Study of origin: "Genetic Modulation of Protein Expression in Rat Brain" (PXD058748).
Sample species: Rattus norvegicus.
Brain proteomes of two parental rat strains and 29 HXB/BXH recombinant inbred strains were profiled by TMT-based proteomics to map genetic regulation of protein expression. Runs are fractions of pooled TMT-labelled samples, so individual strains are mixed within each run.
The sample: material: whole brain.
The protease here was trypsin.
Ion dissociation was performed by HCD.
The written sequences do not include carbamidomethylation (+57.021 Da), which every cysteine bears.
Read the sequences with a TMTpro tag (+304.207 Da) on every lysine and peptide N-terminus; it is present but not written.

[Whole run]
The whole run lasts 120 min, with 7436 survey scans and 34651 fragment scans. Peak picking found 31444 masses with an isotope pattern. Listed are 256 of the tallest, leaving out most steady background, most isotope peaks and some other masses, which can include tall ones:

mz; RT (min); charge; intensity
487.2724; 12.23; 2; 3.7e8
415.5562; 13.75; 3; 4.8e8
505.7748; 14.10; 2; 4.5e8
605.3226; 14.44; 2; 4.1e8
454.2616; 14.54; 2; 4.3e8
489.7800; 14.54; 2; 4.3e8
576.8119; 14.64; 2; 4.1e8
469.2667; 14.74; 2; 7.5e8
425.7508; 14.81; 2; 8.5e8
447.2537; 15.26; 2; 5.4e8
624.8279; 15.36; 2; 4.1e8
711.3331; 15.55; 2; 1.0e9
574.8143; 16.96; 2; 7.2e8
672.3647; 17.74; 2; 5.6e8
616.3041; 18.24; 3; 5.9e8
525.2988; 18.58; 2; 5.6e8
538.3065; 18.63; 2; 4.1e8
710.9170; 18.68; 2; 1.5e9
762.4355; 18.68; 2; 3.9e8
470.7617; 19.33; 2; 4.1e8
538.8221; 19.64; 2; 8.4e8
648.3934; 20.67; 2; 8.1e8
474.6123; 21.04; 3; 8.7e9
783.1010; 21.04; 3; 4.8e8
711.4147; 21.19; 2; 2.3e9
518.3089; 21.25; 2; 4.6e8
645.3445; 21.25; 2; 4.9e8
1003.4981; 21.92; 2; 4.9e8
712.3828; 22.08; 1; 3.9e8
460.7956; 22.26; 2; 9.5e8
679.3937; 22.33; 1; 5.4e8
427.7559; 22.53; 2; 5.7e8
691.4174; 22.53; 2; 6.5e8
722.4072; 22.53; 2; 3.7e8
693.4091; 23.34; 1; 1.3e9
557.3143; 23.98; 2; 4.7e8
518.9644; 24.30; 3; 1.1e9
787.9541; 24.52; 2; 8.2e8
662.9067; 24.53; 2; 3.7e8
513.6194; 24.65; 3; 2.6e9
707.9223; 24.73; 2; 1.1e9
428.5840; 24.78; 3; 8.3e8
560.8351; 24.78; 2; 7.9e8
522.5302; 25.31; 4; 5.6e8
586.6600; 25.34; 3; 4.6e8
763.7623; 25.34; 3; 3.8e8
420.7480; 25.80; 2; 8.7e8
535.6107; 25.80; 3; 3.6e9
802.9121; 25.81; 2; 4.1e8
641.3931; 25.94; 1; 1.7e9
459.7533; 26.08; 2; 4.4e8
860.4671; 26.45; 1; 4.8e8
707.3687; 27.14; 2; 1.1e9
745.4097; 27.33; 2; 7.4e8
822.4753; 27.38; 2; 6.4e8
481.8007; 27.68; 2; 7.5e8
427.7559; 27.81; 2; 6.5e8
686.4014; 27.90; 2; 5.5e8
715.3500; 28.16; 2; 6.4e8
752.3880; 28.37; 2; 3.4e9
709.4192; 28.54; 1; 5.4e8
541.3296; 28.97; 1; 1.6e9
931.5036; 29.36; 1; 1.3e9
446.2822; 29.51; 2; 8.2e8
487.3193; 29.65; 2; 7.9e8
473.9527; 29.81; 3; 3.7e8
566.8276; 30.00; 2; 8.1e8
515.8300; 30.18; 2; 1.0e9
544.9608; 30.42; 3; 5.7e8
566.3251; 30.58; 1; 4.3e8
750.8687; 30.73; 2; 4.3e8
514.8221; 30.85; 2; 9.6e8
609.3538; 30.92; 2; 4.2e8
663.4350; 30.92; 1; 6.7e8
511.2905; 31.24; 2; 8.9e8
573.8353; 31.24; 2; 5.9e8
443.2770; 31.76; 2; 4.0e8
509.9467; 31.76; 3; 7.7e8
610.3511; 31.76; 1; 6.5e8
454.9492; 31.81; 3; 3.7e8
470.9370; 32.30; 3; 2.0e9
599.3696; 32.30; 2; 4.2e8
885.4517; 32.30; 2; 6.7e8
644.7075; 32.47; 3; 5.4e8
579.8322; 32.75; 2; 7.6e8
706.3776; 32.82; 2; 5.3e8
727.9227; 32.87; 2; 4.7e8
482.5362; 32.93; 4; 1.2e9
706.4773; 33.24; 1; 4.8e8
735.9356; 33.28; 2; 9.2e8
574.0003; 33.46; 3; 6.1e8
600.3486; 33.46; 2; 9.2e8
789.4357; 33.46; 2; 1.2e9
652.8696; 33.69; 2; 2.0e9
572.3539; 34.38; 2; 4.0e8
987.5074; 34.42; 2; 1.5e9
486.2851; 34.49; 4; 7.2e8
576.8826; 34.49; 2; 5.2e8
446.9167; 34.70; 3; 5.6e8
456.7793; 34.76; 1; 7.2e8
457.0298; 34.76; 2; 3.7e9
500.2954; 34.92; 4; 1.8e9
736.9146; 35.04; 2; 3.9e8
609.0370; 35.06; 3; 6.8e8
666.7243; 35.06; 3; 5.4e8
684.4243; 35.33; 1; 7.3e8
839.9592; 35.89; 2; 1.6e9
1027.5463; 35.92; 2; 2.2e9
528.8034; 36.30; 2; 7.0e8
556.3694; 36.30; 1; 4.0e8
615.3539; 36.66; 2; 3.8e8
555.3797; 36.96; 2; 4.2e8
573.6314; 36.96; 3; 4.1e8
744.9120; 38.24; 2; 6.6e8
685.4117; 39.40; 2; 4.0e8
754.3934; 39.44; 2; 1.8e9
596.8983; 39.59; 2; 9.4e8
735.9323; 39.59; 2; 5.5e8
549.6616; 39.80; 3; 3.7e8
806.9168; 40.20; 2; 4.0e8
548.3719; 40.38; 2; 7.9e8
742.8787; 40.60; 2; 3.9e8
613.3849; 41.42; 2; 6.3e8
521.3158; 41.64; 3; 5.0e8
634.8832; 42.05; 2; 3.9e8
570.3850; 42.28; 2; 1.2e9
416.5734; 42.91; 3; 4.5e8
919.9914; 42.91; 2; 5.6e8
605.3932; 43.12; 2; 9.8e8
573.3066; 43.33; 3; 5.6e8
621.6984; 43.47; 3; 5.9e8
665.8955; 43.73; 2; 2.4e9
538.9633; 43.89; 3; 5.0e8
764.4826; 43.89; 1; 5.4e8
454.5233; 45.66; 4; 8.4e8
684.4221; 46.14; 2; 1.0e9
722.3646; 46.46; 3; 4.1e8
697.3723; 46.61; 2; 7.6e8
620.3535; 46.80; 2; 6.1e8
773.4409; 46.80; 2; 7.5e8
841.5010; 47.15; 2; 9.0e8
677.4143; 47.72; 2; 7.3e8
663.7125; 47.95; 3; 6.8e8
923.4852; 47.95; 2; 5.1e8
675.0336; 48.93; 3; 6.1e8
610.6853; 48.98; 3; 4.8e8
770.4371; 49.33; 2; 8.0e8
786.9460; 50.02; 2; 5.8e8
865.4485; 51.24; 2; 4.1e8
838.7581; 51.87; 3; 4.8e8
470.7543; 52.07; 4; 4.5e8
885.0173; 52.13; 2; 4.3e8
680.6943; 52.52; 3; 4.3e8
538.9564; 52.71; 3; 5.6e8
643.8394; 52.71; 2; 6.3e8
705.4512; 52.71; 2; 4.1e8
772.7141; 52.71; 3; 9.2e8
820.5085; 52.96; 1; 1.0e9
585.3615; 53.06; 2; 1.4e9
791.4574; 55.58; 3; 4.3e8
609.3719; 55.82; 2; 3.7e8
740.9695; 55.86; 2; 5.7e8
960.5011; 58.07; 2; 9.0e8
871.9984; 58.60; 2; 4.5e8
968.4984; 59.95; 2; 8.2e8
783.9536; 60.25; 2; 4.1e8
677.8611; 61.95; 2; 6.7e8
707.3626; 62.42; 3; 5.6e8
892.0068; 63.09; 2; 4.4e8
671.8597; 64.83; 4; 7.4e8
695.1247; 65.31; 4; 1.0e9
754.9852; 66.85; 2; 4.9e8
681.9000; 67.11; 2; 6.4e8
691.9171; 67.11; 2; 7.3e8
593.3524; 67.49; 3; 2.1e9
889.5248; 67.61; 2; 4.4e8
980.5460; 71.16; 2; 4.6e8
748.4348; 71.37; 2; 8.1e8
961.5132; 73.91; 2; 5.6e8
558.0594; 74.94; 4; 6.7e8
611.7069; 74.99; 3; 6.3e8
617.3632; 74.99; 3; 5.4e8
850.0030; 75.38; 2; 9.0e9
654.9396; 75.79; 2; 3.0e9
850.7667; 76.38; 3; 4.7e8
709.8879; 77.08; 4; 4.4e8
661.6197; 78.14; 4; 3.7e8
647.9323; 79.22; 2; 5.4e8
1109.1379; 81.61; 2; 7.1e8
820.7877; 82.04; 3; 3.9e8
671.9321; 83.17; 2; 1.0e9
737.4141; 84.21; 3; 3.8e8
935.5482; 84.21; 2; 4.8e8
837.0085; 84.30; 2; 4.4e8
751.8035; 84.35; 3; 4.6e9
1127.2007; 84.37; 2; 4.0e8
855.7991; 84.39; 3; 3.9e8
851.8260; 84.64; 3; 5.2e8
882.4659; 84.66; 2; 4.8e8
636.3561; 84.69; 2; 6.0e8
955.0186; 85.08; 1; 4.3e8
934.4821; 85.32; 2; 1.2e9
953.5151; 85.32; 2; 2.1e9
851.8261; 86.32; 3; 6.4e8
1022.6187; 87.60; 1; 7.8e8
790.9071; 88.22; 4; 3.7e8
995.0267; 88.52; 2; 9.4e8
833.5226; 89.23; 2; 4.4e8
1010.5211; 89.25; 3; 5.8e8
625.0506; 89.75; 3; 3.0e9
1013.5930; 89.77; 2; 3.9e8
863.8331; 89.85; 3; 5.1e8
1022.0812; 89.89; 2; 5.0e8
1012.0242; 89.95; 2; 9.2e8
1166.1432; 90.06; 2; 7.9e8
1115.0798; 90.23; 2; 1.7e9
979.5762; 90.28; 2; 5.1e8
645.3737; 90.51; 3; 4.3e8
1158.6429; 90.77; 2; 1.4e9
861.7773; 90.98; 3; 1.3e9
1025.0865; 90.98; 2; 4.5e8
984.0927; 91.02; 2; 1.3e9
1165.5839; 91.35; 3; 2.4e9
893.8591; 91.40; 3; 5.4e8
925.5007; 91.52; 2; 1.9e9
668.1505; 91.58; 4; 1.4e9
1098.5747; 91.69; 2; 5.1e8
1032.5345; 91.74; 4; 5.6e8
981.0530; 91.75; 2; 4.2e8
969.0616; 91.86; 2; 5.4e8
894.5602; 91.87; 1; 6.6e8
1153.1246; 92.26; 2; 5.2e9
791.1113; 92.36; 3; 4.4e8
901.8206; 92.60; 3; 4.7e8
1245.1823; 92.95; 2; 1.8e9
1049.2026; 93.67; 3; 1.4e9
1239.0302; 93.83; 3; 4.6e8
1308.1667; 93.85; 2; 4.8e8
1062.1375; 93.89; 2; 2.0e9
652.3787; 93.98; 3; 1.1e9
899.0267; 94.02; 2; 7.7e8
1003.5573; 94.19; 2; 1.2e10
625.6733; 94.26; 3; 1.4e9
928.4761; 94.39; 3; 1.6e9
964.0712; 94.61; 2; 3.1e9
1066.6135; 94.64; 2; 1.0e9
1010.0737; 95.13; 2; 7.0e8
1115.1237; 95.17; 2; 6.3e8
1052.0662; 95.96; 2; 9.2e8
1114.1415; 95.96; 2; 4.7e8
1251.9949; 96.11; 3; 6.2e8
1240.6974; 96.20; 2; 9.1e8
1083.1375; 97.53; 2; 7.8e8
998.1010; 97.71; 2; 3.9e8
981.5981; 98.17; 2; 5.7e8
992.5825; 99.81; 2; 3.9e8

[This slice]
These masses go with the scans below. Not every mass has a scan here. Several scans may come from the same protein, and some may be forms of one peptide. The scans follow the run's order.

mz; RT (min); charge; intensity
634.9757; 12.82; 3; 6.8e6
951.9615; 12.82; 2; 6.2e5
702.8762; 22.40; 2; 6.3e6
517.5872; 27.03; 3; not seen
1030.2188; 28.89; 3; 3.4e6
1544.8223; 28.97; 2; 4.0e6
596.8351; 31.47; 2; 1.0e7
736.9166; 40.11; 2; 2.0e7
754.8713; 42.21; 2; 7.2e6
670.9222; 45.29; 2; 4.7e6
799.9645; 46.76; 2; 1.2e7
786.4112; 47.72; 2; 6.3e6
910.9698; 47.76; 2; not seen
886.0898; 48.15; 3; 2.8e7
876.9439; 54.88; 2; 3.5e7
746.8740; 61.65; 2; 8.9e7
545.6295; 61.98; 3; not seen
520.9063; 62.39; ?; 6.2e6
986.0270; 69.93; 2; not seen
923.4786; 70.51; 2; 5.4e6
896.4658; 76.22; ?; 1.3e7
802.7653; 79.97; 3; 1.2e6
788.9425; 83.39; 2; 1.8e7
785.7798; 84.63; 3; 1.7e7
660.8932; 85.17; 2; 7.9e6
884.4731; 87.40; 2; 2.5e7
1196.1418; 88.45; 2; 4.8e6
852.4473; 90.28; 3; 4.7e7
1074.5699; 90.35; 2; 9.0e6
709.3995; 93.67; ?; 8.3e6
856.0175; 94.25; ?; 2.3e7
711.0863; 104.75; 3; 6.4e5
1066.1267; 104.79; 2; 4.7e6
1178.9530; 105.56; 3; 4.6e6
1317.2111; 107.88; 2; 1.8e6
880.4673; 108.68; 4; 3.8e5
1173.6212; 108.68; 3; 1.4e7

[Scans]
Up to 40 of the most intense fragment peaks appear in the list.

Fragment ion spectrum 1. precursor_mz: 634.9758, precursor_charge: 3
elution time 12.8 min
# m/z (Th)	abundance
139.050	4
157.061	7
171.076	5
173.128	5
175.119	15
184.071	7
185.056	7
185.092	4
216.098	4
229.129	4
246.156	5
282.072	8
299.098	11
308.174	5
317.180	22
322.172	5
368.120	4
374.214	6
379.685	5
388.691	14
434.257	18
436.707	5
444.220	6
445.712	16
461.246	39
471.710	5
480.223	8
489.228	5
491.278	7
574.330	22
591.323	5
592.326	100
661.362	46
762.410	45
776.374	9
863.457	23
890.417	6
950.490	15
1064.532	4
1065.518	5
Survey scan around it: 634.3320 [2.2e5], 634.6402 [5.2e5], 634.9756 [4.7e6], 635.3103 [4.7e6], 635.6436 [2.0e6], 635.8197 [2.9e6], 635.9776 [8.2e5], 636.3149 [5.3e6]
Best match: EGM[Oxidation]SNNSTTSISQAR (near certain)
Ion assignments:
ion	m/z
y1	175.119
y2	246.156
y3	374.214
y4	461.246
y5	574.330
y6	661.362
y7	762.410
y8	863.457
y9	950.490
y10	1064.532
b1	434.257
b2	491.278
y2-NH3	229.129
y4-NH3	444.220
int. SQ	216.098

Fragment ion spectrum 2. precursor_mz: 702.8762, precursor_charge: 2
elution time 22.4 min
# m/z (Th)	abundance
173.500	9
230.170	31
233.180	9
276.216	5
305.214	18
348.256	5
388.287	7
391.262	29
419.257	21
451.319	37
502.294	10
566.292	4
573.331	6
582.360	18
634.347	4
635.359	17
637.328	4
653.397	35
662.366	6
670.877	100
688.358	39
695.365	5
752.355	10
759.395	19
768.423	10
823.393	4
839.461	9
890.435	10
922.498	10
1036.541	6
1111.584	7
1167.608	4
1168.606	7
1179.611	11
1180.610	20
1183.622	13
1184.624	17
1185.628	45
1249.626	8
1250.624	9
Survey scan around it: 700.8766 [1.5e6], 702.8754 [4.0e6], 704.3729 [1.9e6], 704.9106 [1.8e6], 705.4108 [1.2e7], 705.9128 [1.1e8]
Best match: NM[Oxidation]ADAMK (near certain)
Ion assignments:
ion	m/z
y1	451.319
y2	582.360
y3	653.397
y4	768.423
y5	839.461
b1	419.257
b2	566.292
b3	637.328
b4	752.355
b5	823.393
y6-CH4SO	922.498
b2-CH4SO	502.294
b3-CH4SO	573.331
b4-CH4SO	688.358
b5-CH4SO	759.395
b6-CH4SO	890.435
a1	391.262
p-CH4SO 2+	670.877
intact tag	305.214

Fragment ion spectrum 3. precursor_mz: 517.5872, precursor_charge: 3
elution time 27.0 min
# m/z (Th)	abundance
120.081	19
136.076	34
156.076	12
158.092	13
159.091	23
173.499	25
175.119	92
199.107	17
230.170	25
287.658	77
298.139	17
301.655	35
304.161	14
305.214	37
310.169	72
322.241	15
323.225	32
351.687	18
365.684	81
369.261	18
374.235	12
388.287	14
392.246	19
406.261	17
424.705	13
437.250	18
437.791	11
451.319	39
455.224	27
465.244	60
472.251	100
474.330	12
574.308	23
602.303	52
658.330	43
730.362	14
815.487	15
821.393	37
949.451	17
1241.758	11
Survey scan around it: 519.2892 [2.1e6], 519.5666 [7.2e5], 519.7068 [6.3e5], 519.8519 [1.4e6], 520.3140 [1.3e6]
Best match: CHQYWPAER (near certain)
Ion assignments:
ion	m/z
y1	175.119
y2	304.161
y4	472.251
y5	658.330
y6	821.393
y7	949.451
b1	465.244
b2	602.303
b2 2+	301.655
b3	730.362
b3 2+	365.684
y1-NH3	158.092
y4-NH3	455.224
a1	437.250
a2	574.308
int. PAE	298.139
imm Y	136.076
imm W	159.091
intact tag	305.214

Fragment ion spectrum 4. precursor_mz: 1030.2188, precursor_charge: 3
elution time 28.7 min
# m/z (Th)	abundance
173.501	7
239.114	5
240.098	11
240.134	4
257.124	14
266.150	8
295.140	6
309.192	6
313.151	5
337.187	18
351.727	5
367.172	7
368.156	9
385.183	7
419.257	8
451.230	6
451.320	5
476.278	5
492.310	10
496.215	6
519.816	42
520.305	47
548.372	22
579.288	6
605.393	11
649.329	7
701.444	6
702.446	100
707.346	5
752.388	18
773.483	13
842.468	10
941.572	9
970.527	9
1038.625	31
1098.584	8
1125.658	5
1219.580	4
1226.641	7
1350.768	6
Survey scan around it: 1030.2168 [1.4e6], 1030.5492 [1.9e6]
Best match: GGTPPQQQQQQQQPGASPPAAPGPK (near certain)
Ion assignments:
ion	m/z
y1	451.320
y2	548.372
y3	605.393
y4	702.446
y4 2+	351.727
y5	773.483
y7	941.572
y8	1038.625
y8 2+	519.816
y9	1125.658
y12	1350.768
b2	419.257
b3	520.305
b6	842.468
b7	970.527
b8	1098.584
b9	1226.641
a3	492.310
int. PAA	240.134
int. QQ	257.124
int. PPA	266.150
int. PGAS	313.151
int. PPAA	337.187
int. QQQ	385.183
int. PPQQ	451.230
int. PPQQQ	579.288
int. PPQQQQ	707.346

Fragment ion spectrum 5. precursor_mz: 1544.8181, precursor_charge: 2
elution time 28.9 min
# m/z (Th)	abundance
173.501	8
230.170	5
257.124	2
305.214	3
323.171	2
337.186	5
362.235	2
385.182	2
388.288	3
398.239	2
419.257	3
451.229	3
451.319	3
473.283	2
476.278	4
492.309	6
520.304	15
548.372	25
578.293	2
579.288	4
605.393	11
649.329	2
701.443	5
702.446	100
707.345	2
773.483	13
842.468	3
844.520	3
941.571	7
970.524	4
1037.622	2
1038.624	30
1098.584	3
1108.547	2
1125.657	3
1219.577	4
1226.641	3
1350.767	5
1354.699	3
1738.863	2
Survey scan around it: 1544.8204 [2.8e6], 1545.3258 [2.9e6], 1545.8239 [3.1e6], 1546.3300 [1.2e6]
Same neutral mass as scan 4, at another charge and at about the same time. Recurring here: scan 4's y2, y3, y4, y5, y7, y8, y9 and y12.
Best match: GGTPPQQQQQQQQPGASPPAAPGPK (near certain)
Ion assignments:
ion	m/z
y1	451.319
y2	548.372
y3	605.393
y4	702.446
y5	773.483
y6	844.520
y7	941.571
y8	1038.624
y9	1125.657
y12	1350.767
b1	362.235
b2	419.257
b3	520.304
b6	842.468
b7	970.524
b8	1098.584
b9	1226.641
b10	1354.699
b13	1738.863
a3	492.309
int. QQ	257.124
int. PPQ	323.171
int. PPAA	337.186
int. QQQ	385.182
int. PPQQ	451.229
int. PPQQQ	579.288
int. PPQQQQ	707.345
intact tag	305.214

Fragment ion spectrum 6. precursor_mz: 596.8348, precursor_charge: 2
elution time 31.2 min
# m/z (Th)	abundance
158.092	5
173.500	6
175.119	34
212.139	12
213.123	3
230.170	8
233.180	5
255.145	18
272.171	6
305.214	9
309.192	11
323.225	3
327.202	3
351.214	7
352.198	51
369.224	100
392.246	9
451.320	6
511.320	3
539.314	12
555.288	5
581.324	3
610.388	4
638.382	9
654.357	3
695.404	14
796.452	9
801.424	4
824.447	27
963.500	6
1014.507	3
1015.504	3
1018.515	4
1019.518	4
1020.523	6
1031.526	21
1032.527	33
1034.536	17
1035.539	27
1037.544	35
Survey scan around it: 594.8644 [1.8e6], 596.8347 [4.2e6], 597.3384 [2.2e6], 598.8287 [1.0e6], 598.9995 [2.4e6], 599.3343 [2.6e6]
Best match: SFVGEPPR (near certain)
Ion assignments:
ion	m/z
y1	175.119
y2	272.171
y3	369.224
y5	555.288
y6	654.357
y7	801.424
b1	392.246
b2	539.314
b3	638.382
b4	695.404
b5	824.447
y1-NH3	158.092
y2-NH3	255.145
y3-H2O	351.214
y3-NH3	352.198
a2	511.320
a3	610.388
a5	796.452
intact tag	305.214

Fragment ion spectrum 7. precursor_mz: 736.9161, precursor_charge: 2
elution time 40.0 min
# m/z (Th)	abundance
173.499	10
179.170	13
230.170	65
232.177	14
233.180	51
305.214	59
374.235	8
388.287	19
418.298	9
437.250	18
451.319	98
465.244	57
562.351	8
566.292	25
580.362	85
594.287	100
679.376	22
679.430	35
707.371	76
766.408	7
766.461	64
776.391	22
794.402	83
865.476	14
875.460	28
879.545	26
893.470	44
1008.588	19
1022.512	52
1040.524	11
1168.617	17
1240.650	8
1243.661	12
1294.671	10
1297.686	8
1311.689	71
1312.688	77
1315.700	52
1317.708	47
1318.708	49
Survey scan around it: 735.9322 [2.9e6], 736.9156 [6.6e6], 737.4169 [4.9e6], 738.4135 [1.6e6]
Best match: CELSVEK (near certain)
Ion assignments:
ion	m/z
y1	451.319
y2	580.362
y3	679.430
y4	766.461
y5	879.545
y6	1008.588
b1	465.244
b2	594.287
b3	707.371
b4	794.402
b5	893.470
b6	1022.512
y2-H2O	562.351
b4-H2O	776.391
b5-H2O	875.460
a1	437.250
a2	566.292
a3	679.376
a4	766.408
a5	865.476
intact tag	305.214

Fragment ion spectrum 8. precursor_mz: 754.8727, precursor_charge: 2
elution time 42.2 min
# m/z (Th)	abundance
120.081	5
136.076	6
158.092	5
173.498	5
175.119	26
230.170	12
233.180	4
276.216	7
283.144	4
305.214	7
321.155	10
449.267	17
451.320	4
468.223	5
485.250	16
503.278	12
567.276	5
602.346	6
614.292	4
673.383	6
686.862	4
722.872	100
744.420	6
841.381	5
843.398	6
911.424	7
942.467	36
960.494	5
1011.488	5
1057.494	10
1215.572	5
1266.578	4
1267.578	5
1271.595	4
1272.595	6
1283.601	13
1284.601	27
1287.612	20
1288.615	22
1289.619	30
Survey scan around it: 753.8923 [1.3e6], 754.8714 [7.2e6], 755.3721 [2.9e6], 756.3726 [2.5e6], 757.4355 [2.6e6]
Best match: M[Oxidation]DVAASEFYR (near certain)
Ion assignments:
ion	m/z
y1	175.119
y3	485.250
y4	614.292
y7	843.398
y8	942.467
y9	1057.494
b2	567.276
y1-NH3	158.092
y2-NH3	321.155
y3-NH3	468.223
b2-CH4SO	503.278
b3-CH4SO	602.346
b4-CH4SO	673.383
b5-CH4SO	744.420
b7-CH4SO	960.494
p-CH4SO 2+	722.872
imm F	120.081
imm Y	136.076
intact tag	305.214

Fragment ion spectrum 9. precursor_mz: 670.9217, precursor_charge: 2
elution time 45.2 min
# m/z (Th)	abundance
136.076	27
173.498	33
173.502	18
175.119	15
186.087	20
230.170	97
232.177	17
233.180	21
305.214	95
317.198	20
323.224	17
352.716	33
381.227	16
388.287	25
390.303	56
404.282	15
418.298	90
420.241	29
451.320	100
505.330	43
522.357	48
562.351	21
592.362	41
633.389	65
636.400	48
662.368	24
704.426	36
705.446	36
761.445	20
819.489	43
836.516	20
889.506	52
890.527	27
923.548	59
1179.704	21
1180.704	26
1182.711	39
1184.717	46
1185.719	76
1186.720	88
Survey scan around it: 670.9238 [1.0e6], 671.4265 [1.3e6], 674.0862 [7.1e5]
Best match: ISSLNAK (near certain)
Ion assignments:
ion	m/z
y1	451.320
y2	522.357
y3	636.400
y5	836.516
y6	923.548
b1	418.298
b2	505.330
b3	592.362
b4	705.446
b5	819.489
b6	890.527
a1	390.303
intact tag	305.214

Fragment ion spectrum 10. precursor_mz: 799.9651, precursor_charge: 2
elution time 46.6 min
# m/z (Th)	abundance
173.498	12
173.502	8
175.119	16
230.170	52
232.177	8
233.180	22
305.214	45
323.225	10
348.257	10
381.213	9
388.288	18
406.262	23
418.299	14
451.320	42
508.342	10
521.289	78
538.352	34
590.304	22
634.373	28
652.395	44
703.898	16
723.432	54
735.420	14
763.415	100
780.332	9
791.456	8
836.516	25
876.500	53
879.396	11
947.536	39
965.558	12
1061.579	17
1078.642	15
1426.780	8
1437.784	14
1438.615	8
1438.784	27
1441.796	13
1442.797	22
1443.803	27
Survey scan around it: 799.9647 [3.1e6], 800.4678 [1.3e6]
Best match: TDLEIANSK (near certain)
Ion assignments:
ion	m/z
y1	451.320
y2	538.352
y3	652.395
y4	723.432
y5	836.516
y6	965.558
y7	1078.642
b1	406.262
b2	521.289
b3	634.373
b4	763.415
b5	876.500
b6	947.536
b7	1061.579
a4	735.420
p-NH3 2+	791.456
intact tag	305.214

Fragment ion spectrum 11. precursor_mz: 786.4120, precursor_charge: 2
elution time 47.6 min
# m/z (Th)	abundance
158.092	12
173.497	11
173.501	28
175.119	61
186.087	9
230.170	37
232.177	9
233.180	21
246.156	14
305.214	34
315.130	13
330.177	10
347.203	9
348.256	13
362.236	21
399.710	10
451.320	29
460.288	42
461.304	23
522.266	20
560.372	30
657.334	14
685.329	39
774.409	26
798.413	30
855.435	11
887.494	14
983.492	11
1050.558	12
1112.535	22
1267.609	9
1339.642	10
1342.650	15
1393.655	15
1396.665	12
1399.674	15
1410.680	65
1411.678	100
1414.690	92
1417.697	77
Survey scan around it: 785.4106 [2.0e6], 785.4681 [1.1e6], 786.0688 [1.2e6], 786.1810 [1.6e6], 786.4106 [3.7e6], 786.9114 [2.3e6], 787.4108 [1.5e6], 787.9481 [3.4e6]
Best match: GCYIGQELTAR (near certain)
Ion assignments:
ion	m/z
y1	175.119
y2	246.156
y3	347.203
y4	460.288
y7	774.409
y8	887.494
y9	1050.558
b1	362.236
b2	522.266
b3	685.329
b4	798.413
b5	855.435
b6	983.492
b7	1112.535
y1-NH3	158.092
y3-NH3	330.177
a3	657.334
int. GQE	315.130
intact tag	305.214

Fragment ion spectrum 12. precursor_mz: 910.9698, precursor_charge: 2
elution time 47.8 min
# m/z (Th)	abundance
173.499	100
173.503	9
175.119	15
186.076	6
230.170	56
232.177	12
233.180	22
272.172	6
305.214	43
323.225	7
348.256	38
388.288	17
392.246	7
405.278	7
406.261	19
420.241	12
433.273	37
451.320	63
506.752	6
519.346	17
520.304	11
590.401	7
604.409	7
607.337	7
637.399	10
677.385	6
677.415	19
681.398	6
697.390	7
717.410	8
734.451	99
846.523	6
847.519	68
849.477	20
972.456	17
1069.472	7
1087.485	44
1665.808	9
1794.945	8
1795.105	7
Best match: QSSSYDDPWK (near certain)
Ion assignments:
ion	m/z
y1	451.320
y2	637.399
y3	734.451
y4	849.477
b1	433.273
b2	520.304
b3	607.337
b6	972.456
b7	1087.485
b7-H2O	1069.472
a1	405.278
intact tag	305.214

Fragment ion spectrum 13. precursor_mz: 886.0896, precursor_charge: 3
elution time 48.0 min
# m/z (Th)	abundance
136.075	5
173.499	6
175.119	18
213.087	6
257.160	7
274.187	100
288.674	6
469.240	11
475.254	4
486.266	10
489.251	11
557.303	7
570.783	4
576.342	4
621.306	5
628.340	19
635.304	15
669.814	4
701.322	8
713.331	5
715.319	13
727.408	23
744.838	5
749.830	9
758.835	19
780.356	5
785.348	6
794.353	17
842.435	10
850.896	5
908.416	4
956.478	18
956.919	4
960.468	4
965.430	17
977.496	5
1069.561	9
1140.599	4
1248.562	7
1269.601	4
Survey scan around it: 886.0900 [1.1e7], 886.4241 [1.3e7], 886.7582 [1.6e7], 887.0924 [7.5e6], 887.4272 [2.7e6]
Best match: RDQSGEYECSALNDVAAPDVR (near certain)
Ion assignments:
ion	m/z
y1	175.119
y2	274.187
y4	486.266
y5	557.303
y6	628.340
y7	727.408
y8	842.435
y9	956.478
y10	1069.561
y11	1140.599
b2	576.342
b2 2+	288.674
b6	977.496
b6 2+	489.251
b7 2+	570.783
b8	1269.601
b8 2+	635.304
b9 2+	715.319
b10 2+	758.835
b11 2+	794.353
b12 2+	850.896
b14 2+	965.430
y2-NH3	257.160
y4-NH3	469.240
b6-NH3	960.468
b10-H2O 2+	749.830
b11-H2O 2+	785.348
b14-NH3 2+	956.919
int. PD	213.087
imm Y	136.075

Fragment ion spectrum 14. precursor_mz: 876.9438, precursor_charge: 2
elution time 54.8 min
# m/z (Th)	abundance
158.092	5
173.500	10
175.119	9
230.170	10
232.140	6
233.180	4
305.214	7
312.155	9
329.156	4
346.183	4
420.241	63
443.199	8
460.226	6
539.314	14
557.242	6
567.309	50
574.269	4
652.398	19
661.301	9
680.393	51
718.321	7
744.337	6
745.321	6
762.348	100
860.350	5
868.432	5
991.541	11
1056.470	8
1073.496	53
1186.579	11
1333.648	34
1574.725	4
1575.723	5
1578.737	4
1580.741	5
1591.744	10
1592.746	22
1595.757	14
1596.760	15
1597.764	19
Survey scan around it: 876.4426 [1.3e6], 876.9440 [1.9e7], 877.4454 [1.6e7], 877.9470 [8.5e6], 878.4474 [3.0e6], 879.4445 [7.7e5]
Best match: DFLPVDTSNNNGR (near certain)
Ion assignments:
ion	m/z
y1	175.119
y2	232.140
y3	346.183
y4	460.226
y5	574.269
y6	661.301
y7	762.348
y10	1073.496
y11	1186.579
y12	1333.648
b1	420.241
b2	567.309
b3	680.393
b6	991.541
y1-NH3	158.092
y3-NH3	329.156
y4-NH3	443.199
y5-NH3	557.242
y7-H2O	744.337
y7-NH3	745.321
y8-NH3	860.350
y10-NH3	1056.470
a2	539.314
a3	652.398
p-NH3 2+	868.432
int. PVD	312.155
intact tag	305.214

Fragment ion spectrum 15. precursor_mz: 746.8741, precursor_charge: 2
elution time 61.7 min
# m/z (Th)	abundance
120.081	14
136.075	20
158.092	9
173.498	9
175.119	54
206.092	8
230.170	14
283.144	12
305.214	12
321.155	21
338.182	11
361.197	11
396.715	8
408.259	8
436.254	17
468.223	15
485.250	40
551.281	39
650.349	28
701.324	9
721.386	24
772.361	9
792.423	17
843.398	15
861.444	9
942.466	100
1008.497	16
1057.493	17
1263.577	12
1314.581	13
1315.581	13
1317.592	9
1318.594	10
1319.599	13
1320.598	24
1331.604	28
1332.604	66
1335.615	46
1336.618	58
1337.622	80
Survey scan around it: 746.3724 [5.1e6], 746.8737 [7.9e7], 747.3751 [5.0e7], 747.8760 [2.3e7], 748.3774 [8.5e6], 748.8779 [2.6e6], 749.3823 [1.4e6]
Relative to scan 8, the neutral mass is about 16.00 Da lighter. The peaks in common include scan 8's y1, y3, y7, y8 and y9. Moved by the same mass: scan 8's b2 to 551.281.
Best match: MDVAASEFYR (near certain)
Ion assignments:
ion	m/z
y1	175.119
y2	338.182
y3	485.250
y5	701.324
y6	772.361
y7	843.398
y8	942.466
y9	1057.493
b1	436.254
b2	551.281
b3	650.349
b4	721.386
b5	792.423
b7	1008.497
y1-NH3	158.092
y2-NH3	321.155
y3-NH3	468.223
b6-H2O	861.444
a1	408.259
imm F	120.081
imm Y	136.075
intact tag	305.214

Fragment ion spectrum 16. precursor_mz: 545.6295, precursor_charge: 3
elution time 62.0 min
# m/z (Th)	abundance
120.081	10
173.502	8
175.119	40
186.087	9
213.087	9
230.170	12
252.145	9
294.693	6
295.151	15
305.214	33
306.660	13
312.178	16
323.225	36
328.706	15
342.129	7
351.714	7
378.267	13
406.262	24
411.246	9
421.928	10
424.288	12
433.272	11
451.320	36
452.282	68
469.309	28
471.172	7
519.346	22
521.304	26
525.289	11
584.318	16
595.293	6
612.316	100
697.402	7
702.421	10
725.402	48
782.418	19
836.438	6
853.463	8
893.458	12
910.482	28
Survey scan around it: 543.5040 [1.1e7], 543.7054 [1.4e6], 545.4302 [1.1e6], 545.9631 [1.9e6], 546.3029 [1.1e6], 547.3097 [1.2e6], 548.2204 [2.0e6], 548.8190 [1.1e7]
Best match: FCLGQLSNVHR (near certain)
Ion assignments:
ion	m/z
y1	175.119
y2	312.178
y3	411.246
y4	525.289
y5 2+	306.660
y7	853.463
b1	452.282
b2	612.316
b3	725.402
b4	782.418
b5	910.482
y2-NH3	295.151
y5-NH3	595.293
y7-NH3	836.438
b5-NH3	893.458
a1	424.288
a2	584.318
a3	697.402
int. GQ	186.087
imm F	120.081
intact tag	305.214

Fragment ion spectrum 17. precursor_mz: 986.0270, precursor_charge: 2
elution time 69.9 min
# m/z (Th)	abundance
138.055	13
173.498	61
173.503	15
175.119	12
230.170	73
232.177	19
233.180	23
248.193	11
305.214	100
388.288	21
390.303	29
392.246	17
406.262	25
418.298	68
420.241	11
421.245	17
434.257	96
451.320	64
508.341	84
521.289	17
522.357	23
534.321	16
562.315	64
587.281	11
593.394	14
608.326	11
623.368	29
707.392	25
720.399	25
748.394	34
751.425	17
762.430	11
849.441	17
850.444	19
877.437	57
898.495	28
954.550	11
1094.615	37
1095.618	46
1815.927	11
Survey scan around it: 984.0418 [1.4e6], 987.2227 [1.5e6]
Best match: EQWEPVFQDGK (near certain)
Ion assignments:
ion	m/z
y1	451.320
y2	508.341
y3	623.368
y4	751.425
y5	898.495
y7	1094.615
b1	434.257
b2	562.315
b3	748.394
b4	877.437
a1	406.262
a2	534.321
a3	720.399
a4	849.441
int. PVFQD	587.281
intact tag	305.214
y7 isotope	1095.618

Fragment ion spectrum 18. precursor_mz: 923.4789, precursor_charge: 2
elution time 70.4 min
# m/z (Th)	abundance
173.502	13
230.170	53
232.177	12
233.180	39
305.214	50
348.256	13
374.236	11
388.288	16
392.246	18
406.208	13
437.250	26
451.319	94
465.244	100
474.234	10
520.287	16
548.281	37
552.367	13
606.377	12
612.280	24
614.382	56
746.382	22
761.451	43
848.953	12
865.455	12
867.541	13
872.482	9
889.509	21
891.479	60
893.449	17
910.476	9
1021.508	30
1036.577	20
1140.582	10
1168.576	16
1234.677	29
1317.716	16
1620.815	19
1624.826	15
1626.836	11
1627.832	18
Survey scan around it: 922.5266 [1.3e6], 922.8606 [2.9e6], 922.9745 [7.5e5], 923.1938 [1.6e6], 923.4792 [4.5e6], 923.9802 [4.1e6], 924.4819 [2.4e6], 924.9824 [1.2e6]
Best match: CM[Oxidation]PTFQFYK (near certain)
Ion assignments:
ion	m/z
y1	451.319
y2	614.382
y3	761.451
y4	889.509
y5	1036.577
y7	1234.677
b1	465.244
b2	612.280
y4-NH3	872.482
y8-CH4SO	1317.716
b2-CH4SO	548.281
b4-CH4SO	746.382
b5-CH4SO	893.449
b6-CH4SO	1021.508
b7-CH4SO	1168.576
a1	437.250
p-CH4SO 2+	891.479
int. PTFQ	474.234
intact tag	305.214

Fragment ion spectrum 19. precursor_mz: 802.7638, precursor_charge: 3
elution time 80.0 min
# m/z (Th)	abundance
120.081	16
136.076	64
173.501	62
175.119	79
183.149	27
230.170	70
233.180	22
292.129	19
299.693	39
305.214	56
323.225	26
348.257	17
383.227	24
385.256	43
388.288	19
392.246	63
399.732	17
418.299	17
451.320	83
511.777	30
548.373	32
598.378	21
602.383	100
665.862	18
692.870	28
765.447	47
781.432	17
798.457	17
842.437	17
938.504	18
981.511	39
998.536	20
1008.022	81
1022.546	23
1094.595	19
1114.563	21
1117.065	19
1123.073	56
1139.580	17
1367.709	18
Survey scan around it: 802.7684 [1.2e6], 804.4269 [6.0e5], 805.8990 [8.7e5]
Best match: SPLYQECLLAEAEGRPLR (near certain)
Ion assignments:
ion	m/z
y1	175.119
y3	385.256
y5	598.378
y5 2+	299.693
y7	798.457
y7 2+	399.732
y9	998.536
y12 2+	692.870
y17 2+	1008.022
b1	392.246
b3	602.383
b4	765.447
b6	1022.546
y7-NH3	781.432
y9-NH3	981.511
y10-NH3	1094.595
y12-NH3	1367.709
int. YQ	292.129
imm Y	136.076
intact tag	305.214

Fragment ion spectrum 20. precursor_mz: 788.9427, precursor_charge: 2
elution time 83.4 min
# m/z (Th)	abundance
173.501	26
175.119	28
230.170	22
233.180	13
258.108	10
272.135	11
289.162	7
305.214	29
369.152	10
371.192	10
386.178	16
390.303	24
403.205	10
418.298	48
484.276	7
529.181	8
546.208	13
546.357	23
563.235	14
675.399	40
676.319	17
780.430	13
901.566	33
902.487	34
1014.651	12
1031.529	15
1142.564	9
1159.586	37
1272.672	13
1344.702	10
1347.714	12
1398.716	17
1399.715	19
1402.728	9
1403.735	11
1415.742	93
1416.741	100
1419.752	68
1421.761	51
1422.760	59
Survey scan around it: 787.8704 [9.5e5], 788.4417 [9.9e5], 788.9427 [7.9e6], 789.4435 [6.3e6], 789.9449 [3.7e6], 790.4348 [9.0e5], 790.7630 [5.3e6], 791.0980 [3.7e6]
Best match: LQELLLCNNR (near certain)
Ion assignments:
ion	m/z
y1	175.119
y2	289.162
y3	403.205
y4	563.235
y5	676.319
y7	902.487
y8	1031.529
y9	1159.586
b1	418.298
b2	546.357
b3	675.399
b5	901.566
b6	1014.651
y2-NH3	272.135
y3-NH3	386.178
y4-NH3	546.208
y9-NH3	1142.564
a1	390.303
p-NH3 2+	780.430
int. QE	258.108
int. QEL	371.192
int. QELL	484.276
intact tag	305.214

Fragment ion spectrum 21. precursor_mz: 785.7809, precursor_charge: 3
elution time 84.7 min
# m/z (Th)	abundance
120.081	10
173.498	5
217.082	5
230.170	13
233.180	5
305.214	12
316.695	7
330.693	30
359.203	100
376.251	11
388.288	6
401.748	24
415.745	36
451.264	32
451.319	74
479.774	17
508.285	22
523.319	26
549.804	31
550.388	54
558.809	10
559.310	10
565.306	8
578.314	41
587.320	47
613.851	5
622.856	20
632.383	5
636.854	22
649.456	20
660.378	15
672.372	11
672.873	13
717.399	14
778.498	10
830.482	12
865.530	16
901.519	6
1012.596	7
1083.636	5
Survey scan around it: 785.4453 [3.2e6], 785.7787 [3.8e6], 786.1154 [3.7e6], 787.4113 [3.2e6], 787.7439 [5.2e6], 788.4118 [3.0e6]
Best match: AFHGLAGGTGVAFSEVVK (near certain)
Ion assignments:
ion	m/z
y1	451.319
y2	550.388
y3	649.456
y4	778.498
y5	865.530
y6	1012.596
y7	1083.636
b1	376.251
b2	523.319
b3	660.378
b3 2+	330.693
b4	717.399
b4 2+	359.203
b5	830.482
b5 2+	415.745
b6	901.519
b6 2+	451.264
b7 2+	479.774
b8 2+	508.285
b9 2+	558.809
b10 2+	587.320
b11 2+	636.854
b12 2+	672.372
b9-H2O 2+	549.804
b10-H2O 2+	578.314
a3	632.383
int. SE	217.082
imm F	120.081
intact tag	305.214
b9 2+ isotope	559.310
b12 2+ isotope	672.873

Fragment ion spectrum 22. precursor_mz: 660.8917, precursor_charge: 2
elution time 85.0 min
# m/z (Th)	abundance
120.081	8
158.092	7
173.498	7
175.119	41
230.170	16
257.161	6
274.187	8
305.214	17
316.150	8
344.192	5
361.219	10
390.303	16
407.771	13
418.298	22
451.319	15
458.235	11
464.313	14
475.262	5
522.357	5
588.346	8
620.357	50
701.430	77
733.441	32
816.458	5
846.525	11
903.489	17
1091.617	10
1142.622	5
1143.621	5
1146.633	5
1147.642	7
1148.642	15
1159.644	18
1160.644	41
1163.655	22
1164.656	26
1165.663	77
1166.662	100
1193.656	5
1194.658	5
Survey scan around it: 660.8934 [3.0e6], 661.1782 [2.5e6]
Best match: ISDILNSVR (near certain)
Ion assignments:
ion	m/z
y1	175.119
y2	274.187
y3	361.219
y4	475.262
y5	588.346
y6	701.430
y7	816.458
y8	903.489
b1	418.298
b3	620.357
b4	733.441
b5	846.525
y1-NH3	158.092
y2-NH3	257.161
y3-NH3	344.192
y4-NH3	458.235
a1	390.303
int. SDI	316.150
intact tag	305.214

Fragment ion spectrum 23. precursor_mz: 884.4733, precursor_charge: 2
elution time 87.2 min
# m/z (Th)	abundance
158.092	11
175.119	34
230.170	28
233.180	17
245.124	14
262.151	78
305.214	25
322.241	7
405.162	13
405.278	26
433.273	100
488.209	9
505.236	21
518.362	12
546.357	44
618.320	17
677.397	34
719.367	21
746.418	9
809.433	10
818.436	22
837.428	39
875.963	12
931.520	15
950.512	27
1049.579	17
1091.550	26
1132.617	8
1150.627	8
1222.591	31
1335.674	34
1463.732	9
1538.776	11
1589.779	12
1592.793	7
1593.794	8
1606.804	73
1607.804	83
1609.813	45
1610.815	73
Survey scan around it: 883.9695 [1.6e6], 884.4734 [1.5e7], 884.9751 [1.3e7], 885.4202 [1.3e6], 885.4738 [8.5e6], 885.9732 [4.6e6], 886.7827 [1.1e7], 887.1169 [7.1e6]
Best match: QLMCIVTLGGESR (near certain)
Ion assignments:
ion	m/z
y1	175.119
y2	262.151
y5	505.236
y6	618.320
y7	719.367
y8	818.436
y9	931.520
y10	1091.550
y11	1222.591
y12	1335.674
b1	433.273
b2	546.357
b3	677.397
b4	837.428
b5	950.512
b6	1049.579
b7	1150.627
y1-NH3	158.092
y2-NH3	245.124
y5-NH3	488.209
b7-H2O	1132.617
a1	405.278
a2	518.362
a4	809.433
p-NH3 2+	875.963
int. LMC	405.162
intact tag	305.214

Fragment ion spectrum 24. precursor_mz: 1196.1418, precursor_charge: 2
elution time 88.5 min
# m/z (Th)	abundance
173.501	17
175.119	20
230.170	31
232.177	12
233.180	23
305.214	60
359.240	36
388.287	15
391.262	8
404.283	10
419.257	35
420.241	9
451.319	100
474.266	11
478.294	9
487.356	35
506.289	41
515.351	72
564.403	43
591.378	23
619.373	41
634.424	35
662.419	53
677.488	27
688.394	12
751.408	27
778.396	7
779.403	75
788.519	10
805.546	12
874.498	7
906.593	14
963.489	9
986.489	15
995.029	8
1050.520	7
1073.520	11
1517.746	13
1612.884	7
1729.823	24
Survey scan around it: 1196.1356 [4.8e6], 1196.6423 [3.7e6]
Best match: NSLCPSSSNSFTQLLK (near certain)
Ion assignments:
ion	m/z
y1	451.319
y2	564.403
y3	677.488
y4	805.546
y5	906.593
y12	1612.884
b1	419.257
b2	506.289
b3	619.373
b4	779.403
b6	963.489
b7	1050.520
y4-NH3	788.519
a1	391.262
a2	478.294
a3	591.378
a4	751.408
intact tag	305.214

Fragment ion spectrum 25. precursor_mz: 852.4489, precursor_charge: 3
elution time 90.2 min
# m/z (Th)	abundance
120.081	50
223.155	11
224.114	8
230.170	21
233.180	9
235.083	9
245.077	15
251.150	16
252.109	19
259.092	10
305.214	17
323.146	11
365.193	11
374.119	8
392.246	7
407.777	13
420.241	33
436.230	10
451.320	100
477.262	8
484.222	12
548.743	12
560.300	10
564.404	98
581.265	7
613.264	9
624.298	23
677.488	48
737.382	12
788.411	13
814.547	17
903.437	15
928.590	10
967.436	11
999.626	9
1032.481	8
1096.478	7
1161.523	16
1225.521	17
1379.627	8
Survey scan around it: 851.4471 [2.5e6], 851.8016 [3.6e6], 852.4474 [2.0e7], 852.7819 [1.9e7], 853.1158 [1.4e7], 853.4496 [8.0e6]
Best match: DGM[Oxidation]LDDEEFALANHLIK (near certain)
Ion assignments:
ion	m/z
y1	451.320
y2	564.404
y3	677.488
y4	814.547
y4 2+	407.777
y5	928.590
y6	999.626
b1	420.241
b2	477.262
b3	624.298
b4	737.382
b6	967.436
b7	1096.478
b8	1225.521
b3-CH4SO	560.300
b5-CH4SO	788.411
b6-CH4SO	903.437
b7-CH4SO	1032.481
b8-CH4SO	1161.523
b10-CH4SO	1379.627
a1	392.246
int. HL-CO	223.155
int. NH-CO	224.114
int. DE	245.077
int. HL	251.150
int. NH	252.109
int. EE	259.092
int. ANH	323.146
int. NHL	365.193
int. DEE	374.119
int. LANH	436.230
imm F	120.081
intact tag	305.214

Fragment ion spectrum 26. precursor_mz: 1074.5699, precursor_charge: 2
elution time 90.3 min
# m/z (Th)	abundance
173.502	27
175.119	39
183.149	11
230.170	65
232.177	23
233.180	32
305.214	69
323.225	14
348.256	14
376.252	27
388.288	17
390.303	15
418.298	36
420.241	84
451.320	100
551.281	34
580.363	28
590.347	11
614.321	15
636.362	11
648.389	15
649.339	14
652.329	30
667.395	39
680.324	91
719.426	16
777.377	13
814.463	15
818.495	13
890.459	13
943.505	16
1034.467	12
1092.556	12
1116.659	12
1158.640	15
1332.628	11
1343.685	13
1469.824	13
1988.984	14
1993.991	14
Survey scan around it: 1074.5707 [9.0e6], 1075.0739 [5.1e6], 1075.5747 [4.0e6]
Best match: DMEPLTTLEFSEK (near certain)
Ion assignments:
ion	m/z
y1	451.320
y2	580.363
y3	667.395
y4	814.463
y5	943.505
b1	420.241
b2	551.281
b3	680.324
b4	777.377
b5	890.459
b7	1092.556
a3	652.329
intact tag	305.214

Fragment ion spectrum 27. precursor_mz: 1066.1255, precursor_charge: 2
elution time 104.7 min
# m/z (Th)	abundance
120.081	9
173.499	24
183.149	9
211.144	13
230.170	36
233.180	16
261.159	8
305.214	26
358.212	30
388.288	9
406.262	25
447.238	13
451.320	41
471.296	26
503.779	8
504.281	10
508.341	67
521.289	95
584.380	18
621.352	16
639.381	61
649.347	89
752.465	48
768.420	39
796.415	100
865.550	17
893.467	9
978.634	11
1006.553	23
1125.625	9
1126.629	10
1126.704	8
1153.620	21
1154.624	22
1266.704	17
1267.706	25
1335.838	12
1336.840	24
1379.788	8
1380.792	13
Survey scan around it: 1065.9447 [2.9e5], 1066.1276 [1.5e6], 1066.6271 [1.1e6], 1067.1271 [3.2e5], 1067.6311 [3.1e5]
Best match: TDQFPLFLIIMGK (near certain)
Ion assignments:
ion	m/z
y1	451.320
y2	508.341
y3	639.381
y4	752.465
y5	865.550
y6	978.634
y9	1335.838
b1	406.262
b2	521.289
b3	649.347
b4	796.415
b5	893.467
b6	1006.553
b7	1153.620
b8	1266.704
b9	1379.788
a3	621.352
a4	768.420
a7	1125.625
int. PL-CO	183.149
int. PL	211.144
int. LF	261.159
int. FPL	358.212
int. PLFL	471.296
int. PLFLI	584.380
imm F	120.081
intact tag	305.214
a7 isotope	1126.629
b7 isotope	1154.624
b8 isotope	1267.706
b9 isotope	1380.792

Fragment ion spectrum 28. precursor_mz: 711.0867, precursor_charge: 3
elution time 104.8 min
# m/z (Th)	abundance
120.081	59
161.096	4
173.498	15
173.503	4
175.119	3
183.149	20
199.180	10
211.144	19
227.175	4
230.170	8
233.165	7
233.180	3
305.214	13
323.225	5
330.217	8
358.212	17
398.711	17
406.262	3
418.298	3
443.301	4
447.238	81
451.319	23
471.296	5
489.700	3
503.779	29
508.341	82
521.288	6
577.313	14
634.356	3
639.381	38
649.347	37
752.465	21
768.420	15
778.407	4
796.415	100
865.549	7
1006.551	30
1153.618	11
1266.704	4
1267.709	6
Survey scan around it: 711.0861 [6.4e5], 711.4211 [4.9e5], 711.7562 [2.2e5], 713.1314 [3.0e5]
The same neutral mass as scan 27, at another charge and at about the same time. Shared peaks include that scan's b6, b7, b8, y1, y2, y3, y4 and y5.
Best match: TDQFPLFLIIMGK (near certain)
Ion assignments:
ion	m/z
y1	451.319
y2	508.341
y3	639.381
y4	752.465
y5	865.549
b1	406.262
b2	521.288
b3	649.347
b4	796.415
b6	1006.551
b7	1153.618
b8	1266.704
b4-H2O	778.407
a4	768.420
int. PL-CO	183.149
int. LI-CO	199.180
int. PL	211.144
int. LI	227.175
int. FPL	358.212
int. PLFL	471.296
imm F	120.081
intact tag	305.214
b8 isotope	1267.709

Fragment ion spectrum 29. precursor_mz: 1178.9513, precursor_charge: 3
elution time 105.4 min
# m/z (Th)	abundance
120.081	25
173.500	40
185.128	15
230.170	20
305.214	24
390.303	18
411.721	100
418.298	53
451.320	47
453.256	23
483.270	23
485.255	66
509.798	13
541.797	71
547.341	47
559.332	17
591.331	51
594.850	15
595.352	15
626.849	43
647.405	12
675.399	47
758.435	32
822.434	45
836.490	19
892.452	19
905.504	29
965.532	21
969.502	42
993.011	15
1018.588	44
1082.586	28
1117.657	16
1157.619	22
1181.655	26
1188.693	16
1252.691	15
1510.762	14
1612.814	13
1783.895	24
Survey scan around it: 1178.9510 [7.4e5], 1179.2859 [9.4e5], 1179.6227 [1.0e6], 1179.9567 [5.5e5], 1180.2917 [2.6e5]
Best match: LEQM[Oxidation]FLVALADTVATTSTELDENRDK (near certain)
Ion assignments:
ion	m/z
y1	451.320
y4	836.490
y5	965.532
y5 2+	483.270
y10	1510.762
y13	1783.895
y13 2+	892.452
b1	418.298
b2	547.341
b3	675.399
b4	822.434
b5	969.502
b6	1082.586
b7	1181.655
b8	1252.691
b4-CH4SO	758.435
b5-CH4SO	905.504
b6-CH4SO	1018.588
b7-CH4SO	1117.657
b8-CH4SO	1188.693
a1	390.303
a3	647.405
p-CH4SO 3+	1157.619
int. AL	185.128
imm F	120.081
intact tag	305.214

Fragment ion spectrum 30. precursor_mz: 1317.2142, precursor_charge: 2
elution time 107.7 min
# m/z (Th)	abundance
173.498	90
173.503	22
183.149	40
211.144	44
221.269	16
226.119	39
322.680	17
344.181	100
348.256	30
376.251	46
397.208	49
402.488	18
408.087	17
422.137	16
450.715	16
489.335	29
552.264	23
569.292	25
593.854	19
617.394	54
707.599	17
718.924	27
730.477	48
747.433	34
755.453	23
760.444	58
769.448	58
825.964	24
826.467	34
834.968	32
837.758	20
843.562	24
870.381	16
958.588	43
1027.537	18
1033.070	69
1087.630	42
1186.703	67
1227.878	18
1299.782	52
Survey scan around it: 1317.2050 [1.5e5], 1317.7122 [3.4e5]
Best match: ALQLLDEVLHTMPIADPQPLD (near certain)
Ion assignments:
ion	m/z
y3	344.181
y5	569.292
b1	376.251
b2	489.335
b3	617.394
b4	730.477
b5	843.562
b6	958.588
b7	1087.630
b8	1186.703
b9	1299.782
b10 2+	718.924
b11 2+	769.448
b12 2+	834.968
b16 2+	1033.070
y5-NH3	552.264
b11-H2O 2+	760.444
b12-H2O 2+	825.964
a1	348.256
int. PI-CO	183.149
int. PI	211.144
int. PQ	226.119
int. PIAD	397.208
b12-H2O 2+ isotope	826.467

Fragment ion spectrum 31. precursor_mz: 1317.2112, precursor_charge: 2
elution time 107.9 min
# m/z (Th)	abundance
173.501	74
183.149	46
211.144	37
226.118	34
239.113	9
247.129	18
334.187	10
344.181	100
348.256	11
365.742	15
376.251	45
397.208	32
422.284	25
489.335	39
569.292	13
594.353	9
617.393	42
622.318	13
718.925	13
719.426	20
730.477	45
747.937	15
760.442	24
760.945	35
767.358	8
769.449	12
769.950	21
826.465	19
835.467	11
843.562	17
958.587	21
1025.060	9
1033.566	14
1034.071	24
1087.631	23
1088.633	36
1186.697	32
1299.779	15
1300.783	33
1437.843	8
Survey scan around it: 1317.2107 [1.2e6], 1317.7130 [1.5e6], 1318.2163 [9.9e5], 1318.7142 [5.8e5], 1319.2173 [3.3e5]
Same precursor as scan 30 and at about the same time. The peaks in common include that scan's b6, b7, b8, b9, b10 2+, b11 2+, y3 and y5.
Best match: ALQLLDEVLHTMPIADPQPLD (near certain)
Ion assignments:
ion	m/z
y2	247.129
y3	344.181
y5	569.292
b1	376.251
b2	489.335
b3	617.393
b4	730.477
b5	843.562
b6	958.587
b7	1087.631
b8	1186.697
b9	1299.779
b10 2+	718.925
b11 2+	769.449
b11-H2O 2+	760.442
a1	348.256
int. PI-CO	183.149
int. PI	211.144
int. PQ	226.118
int. HT	239.113
int. PIAD	397.208
int. PIADPQ	622.318
b10 2+ isotope	719.426
b11-H2O 2+ isotope	760.945
b11 2+ isotope	769.950

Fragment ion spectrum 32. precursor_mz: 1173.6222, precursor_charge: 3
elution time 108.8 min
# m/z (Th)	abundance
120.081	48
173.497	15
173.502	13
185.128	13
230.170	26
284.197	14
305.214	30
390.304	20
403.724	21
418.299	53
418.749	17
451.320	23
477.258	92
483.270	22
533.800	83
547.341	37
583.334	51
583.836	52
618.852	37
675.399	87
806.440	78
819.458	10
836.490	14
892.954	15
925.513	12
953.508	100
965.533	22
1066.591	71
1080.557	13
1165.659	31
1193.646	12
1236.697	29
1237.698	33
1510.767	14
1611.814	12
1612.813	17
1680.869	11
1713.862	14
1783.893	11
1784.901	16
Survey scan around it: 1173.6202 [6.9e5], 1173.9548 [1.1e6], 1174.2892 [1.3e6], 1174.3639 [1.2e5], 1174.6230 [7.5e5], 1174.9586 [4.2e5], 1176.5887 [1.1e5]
Against scan 29, the neutral mass is about 15.99 Da lighter. The peaks in common include that scan's b2, b3, y1, y4, y5, y5 2+, y10 and y13. Moved by the same mass: scan 29's b4 to 806.440, b5 to 953.508, b6 to 1066.591, b7 to 1165.659, b8 to 1236.697.
Best match: LEQMFLVALADTVATTSTELDENRDK (near certain)
Ion assignments:
ion	m/z
y1	451.320
y4	836.490
y4 2+	418.749
y5	965.533
y5 2+	483.270
y6	1080.557
y7	1193.646
y10	1510.767
y11	1611.814
y13	1783.893
b1	418.299
b2	547.341
b3	675.399
b4	806.440
b5	953.508
b6	1066.591
b7	1165.659
b8	1236.697
y4-NH3	819.458
a1	390.304
a5	925.513
int. AL	185.128
int. LVA	284.197
imm F	120.081
intact tag	305.214
b8 isotope	1237.698
y11 isotope	1612.813
y13 isotope	1784.901

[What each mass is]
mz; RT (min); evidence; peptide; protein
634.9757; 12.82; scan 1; EGM[Oxidation]SNNSTTSISQAR; Gng4
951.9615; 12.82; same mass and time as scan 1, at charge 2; EGM[Oxidation]SNNSTTSISQAR; Gng4
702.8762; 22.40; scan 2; NM[Oxidation]ADAMK; Acly
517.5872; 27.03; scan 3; CHQYWPAER; Ptprd (or a close relative)
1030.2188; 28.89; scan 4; GGTPPQQQQQQQQPGASPPAAPGPK; Gls
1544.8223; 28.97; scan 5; GGTPPQQQQQQQQPGASPPAAPGPK; Gls
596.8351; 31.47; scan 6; SFVGEPPR; Icam5
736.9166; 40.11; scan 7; CELSVEK; Rabggta
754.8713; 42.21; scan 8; M[Oxidation]DVAASEFYR; Eno1 (or a close relative)
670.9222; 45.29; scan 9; ISSLNAK; Dmxl2
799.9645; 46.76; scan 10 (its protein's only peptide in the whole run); TDLEIANSK; Pik3c2a (rests on one peptide)
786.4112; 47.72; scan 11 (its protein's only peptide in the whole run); GCYIGQELTAR; Iba57 (rests on one peptide)
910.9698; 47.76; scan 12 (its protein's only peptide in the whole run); QSSSYDDPWK; Reps1 (rests on one peptide)
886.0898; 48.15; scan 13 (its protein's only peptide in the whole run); RDQSGEYECSALNDVAAPDVR; Opcml (rests on one peptide)
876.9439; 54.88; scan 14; DFLPVDTSNNNGR; Ptprd
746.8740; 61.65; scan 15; MDVAASEFYR; Eno1 (or a close relative)
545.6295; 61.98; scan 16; FCLGQLSNVHR; Smad4
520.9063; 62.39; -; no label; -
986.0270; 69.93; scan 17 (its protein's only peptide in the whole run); EQWEPVFQDGK; Frg1 (rests on one peptide)
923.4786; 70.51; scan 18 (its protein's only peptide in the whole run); CM[Oxidation]PTFQFYK; Txn (rests on one peptide)
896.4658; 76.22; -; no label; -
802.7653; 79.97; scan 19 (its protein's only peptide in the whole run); SPLYQECLLAEAEGRPLR; Rgs14 (rests on one peptide)
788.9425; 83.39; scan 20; LQELLLCNNR; Rabggta
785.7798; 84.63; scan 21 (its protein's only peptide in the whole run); AFHGLAGGTGVAFSEVVK; Xylb (rests on one peptide)
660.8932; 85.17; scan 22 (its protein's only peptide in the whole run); ISDILNSVR; Camk2b (rests on one peptide)
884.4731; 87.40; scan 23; QLMCIVTLGGESR; Icam5
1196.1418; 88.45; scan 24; NSLCPSSSNSFTQLLK; Cd81
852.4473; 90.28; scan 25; DGM[Oxidation]LDDEEFALANHLIK; Ehd3
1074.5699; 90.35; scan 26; DMEPLTTLEFSEK; Ptprd
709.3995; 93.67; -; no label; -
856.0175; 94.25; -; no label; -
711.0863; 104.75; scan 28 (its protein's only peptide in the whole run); TDQFPLFLIIMGK; Faf1 (rests on one peptide)
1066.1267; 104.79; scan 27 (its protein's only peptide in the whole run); TDQFPLFLIIMGK; Faf1 (rests on one peptide)
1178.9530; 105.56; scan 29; LEQM[Oxidation]FLVALADTVATTSTELDENRDK; Dmxl2
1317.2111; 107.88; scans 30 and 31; ALQLLDEVLHTMPIADPQPLD; Smad4
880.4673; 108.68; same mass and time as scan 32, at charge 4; LEQMFLVALADTVATTSTELDENRDK; Dmxl2
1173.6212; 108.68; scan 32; LEQMFLVALADTVATTSTELDENRDK; Dmxl2

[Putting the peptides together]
- Scans 3, 14 and 26: 3 peptides of protein-tyrosine-phosphatase (Ptprd, A0ABK0LD14). These scans cover residues 169-181, 867-879 and 1771-1779 of its 1929 residues. 1 of the peptides could also come from a close relative.
- Scans 6 and 23: 2 peptides of Intercellular adhesion molecule 5 (Icam5, D4A435). These scans cover residues 168-175 and 299-311 of its 917 residues.
- Scans 7 and 20: 2 peptides of Geranylgeranyl transferase type-2 subunit alpha (Rabggta, Q08602). These scans cover residues 354-360 and 510-519 of its 567 residues.
- Scans 9, 29 and 32: 2 peptides of Dmx-like 2 (Dmxl2, F1M3W5). These scans cover residues 1530-1555 and 1915-1921 of its 3056 residues.
- Scans 16, 30 and 31: 2 peptides of Mothers against decapentaplegic homolog 4 (Smad4, O70437). These scans cover residues 362-372 and 532-552 of its 552 residues.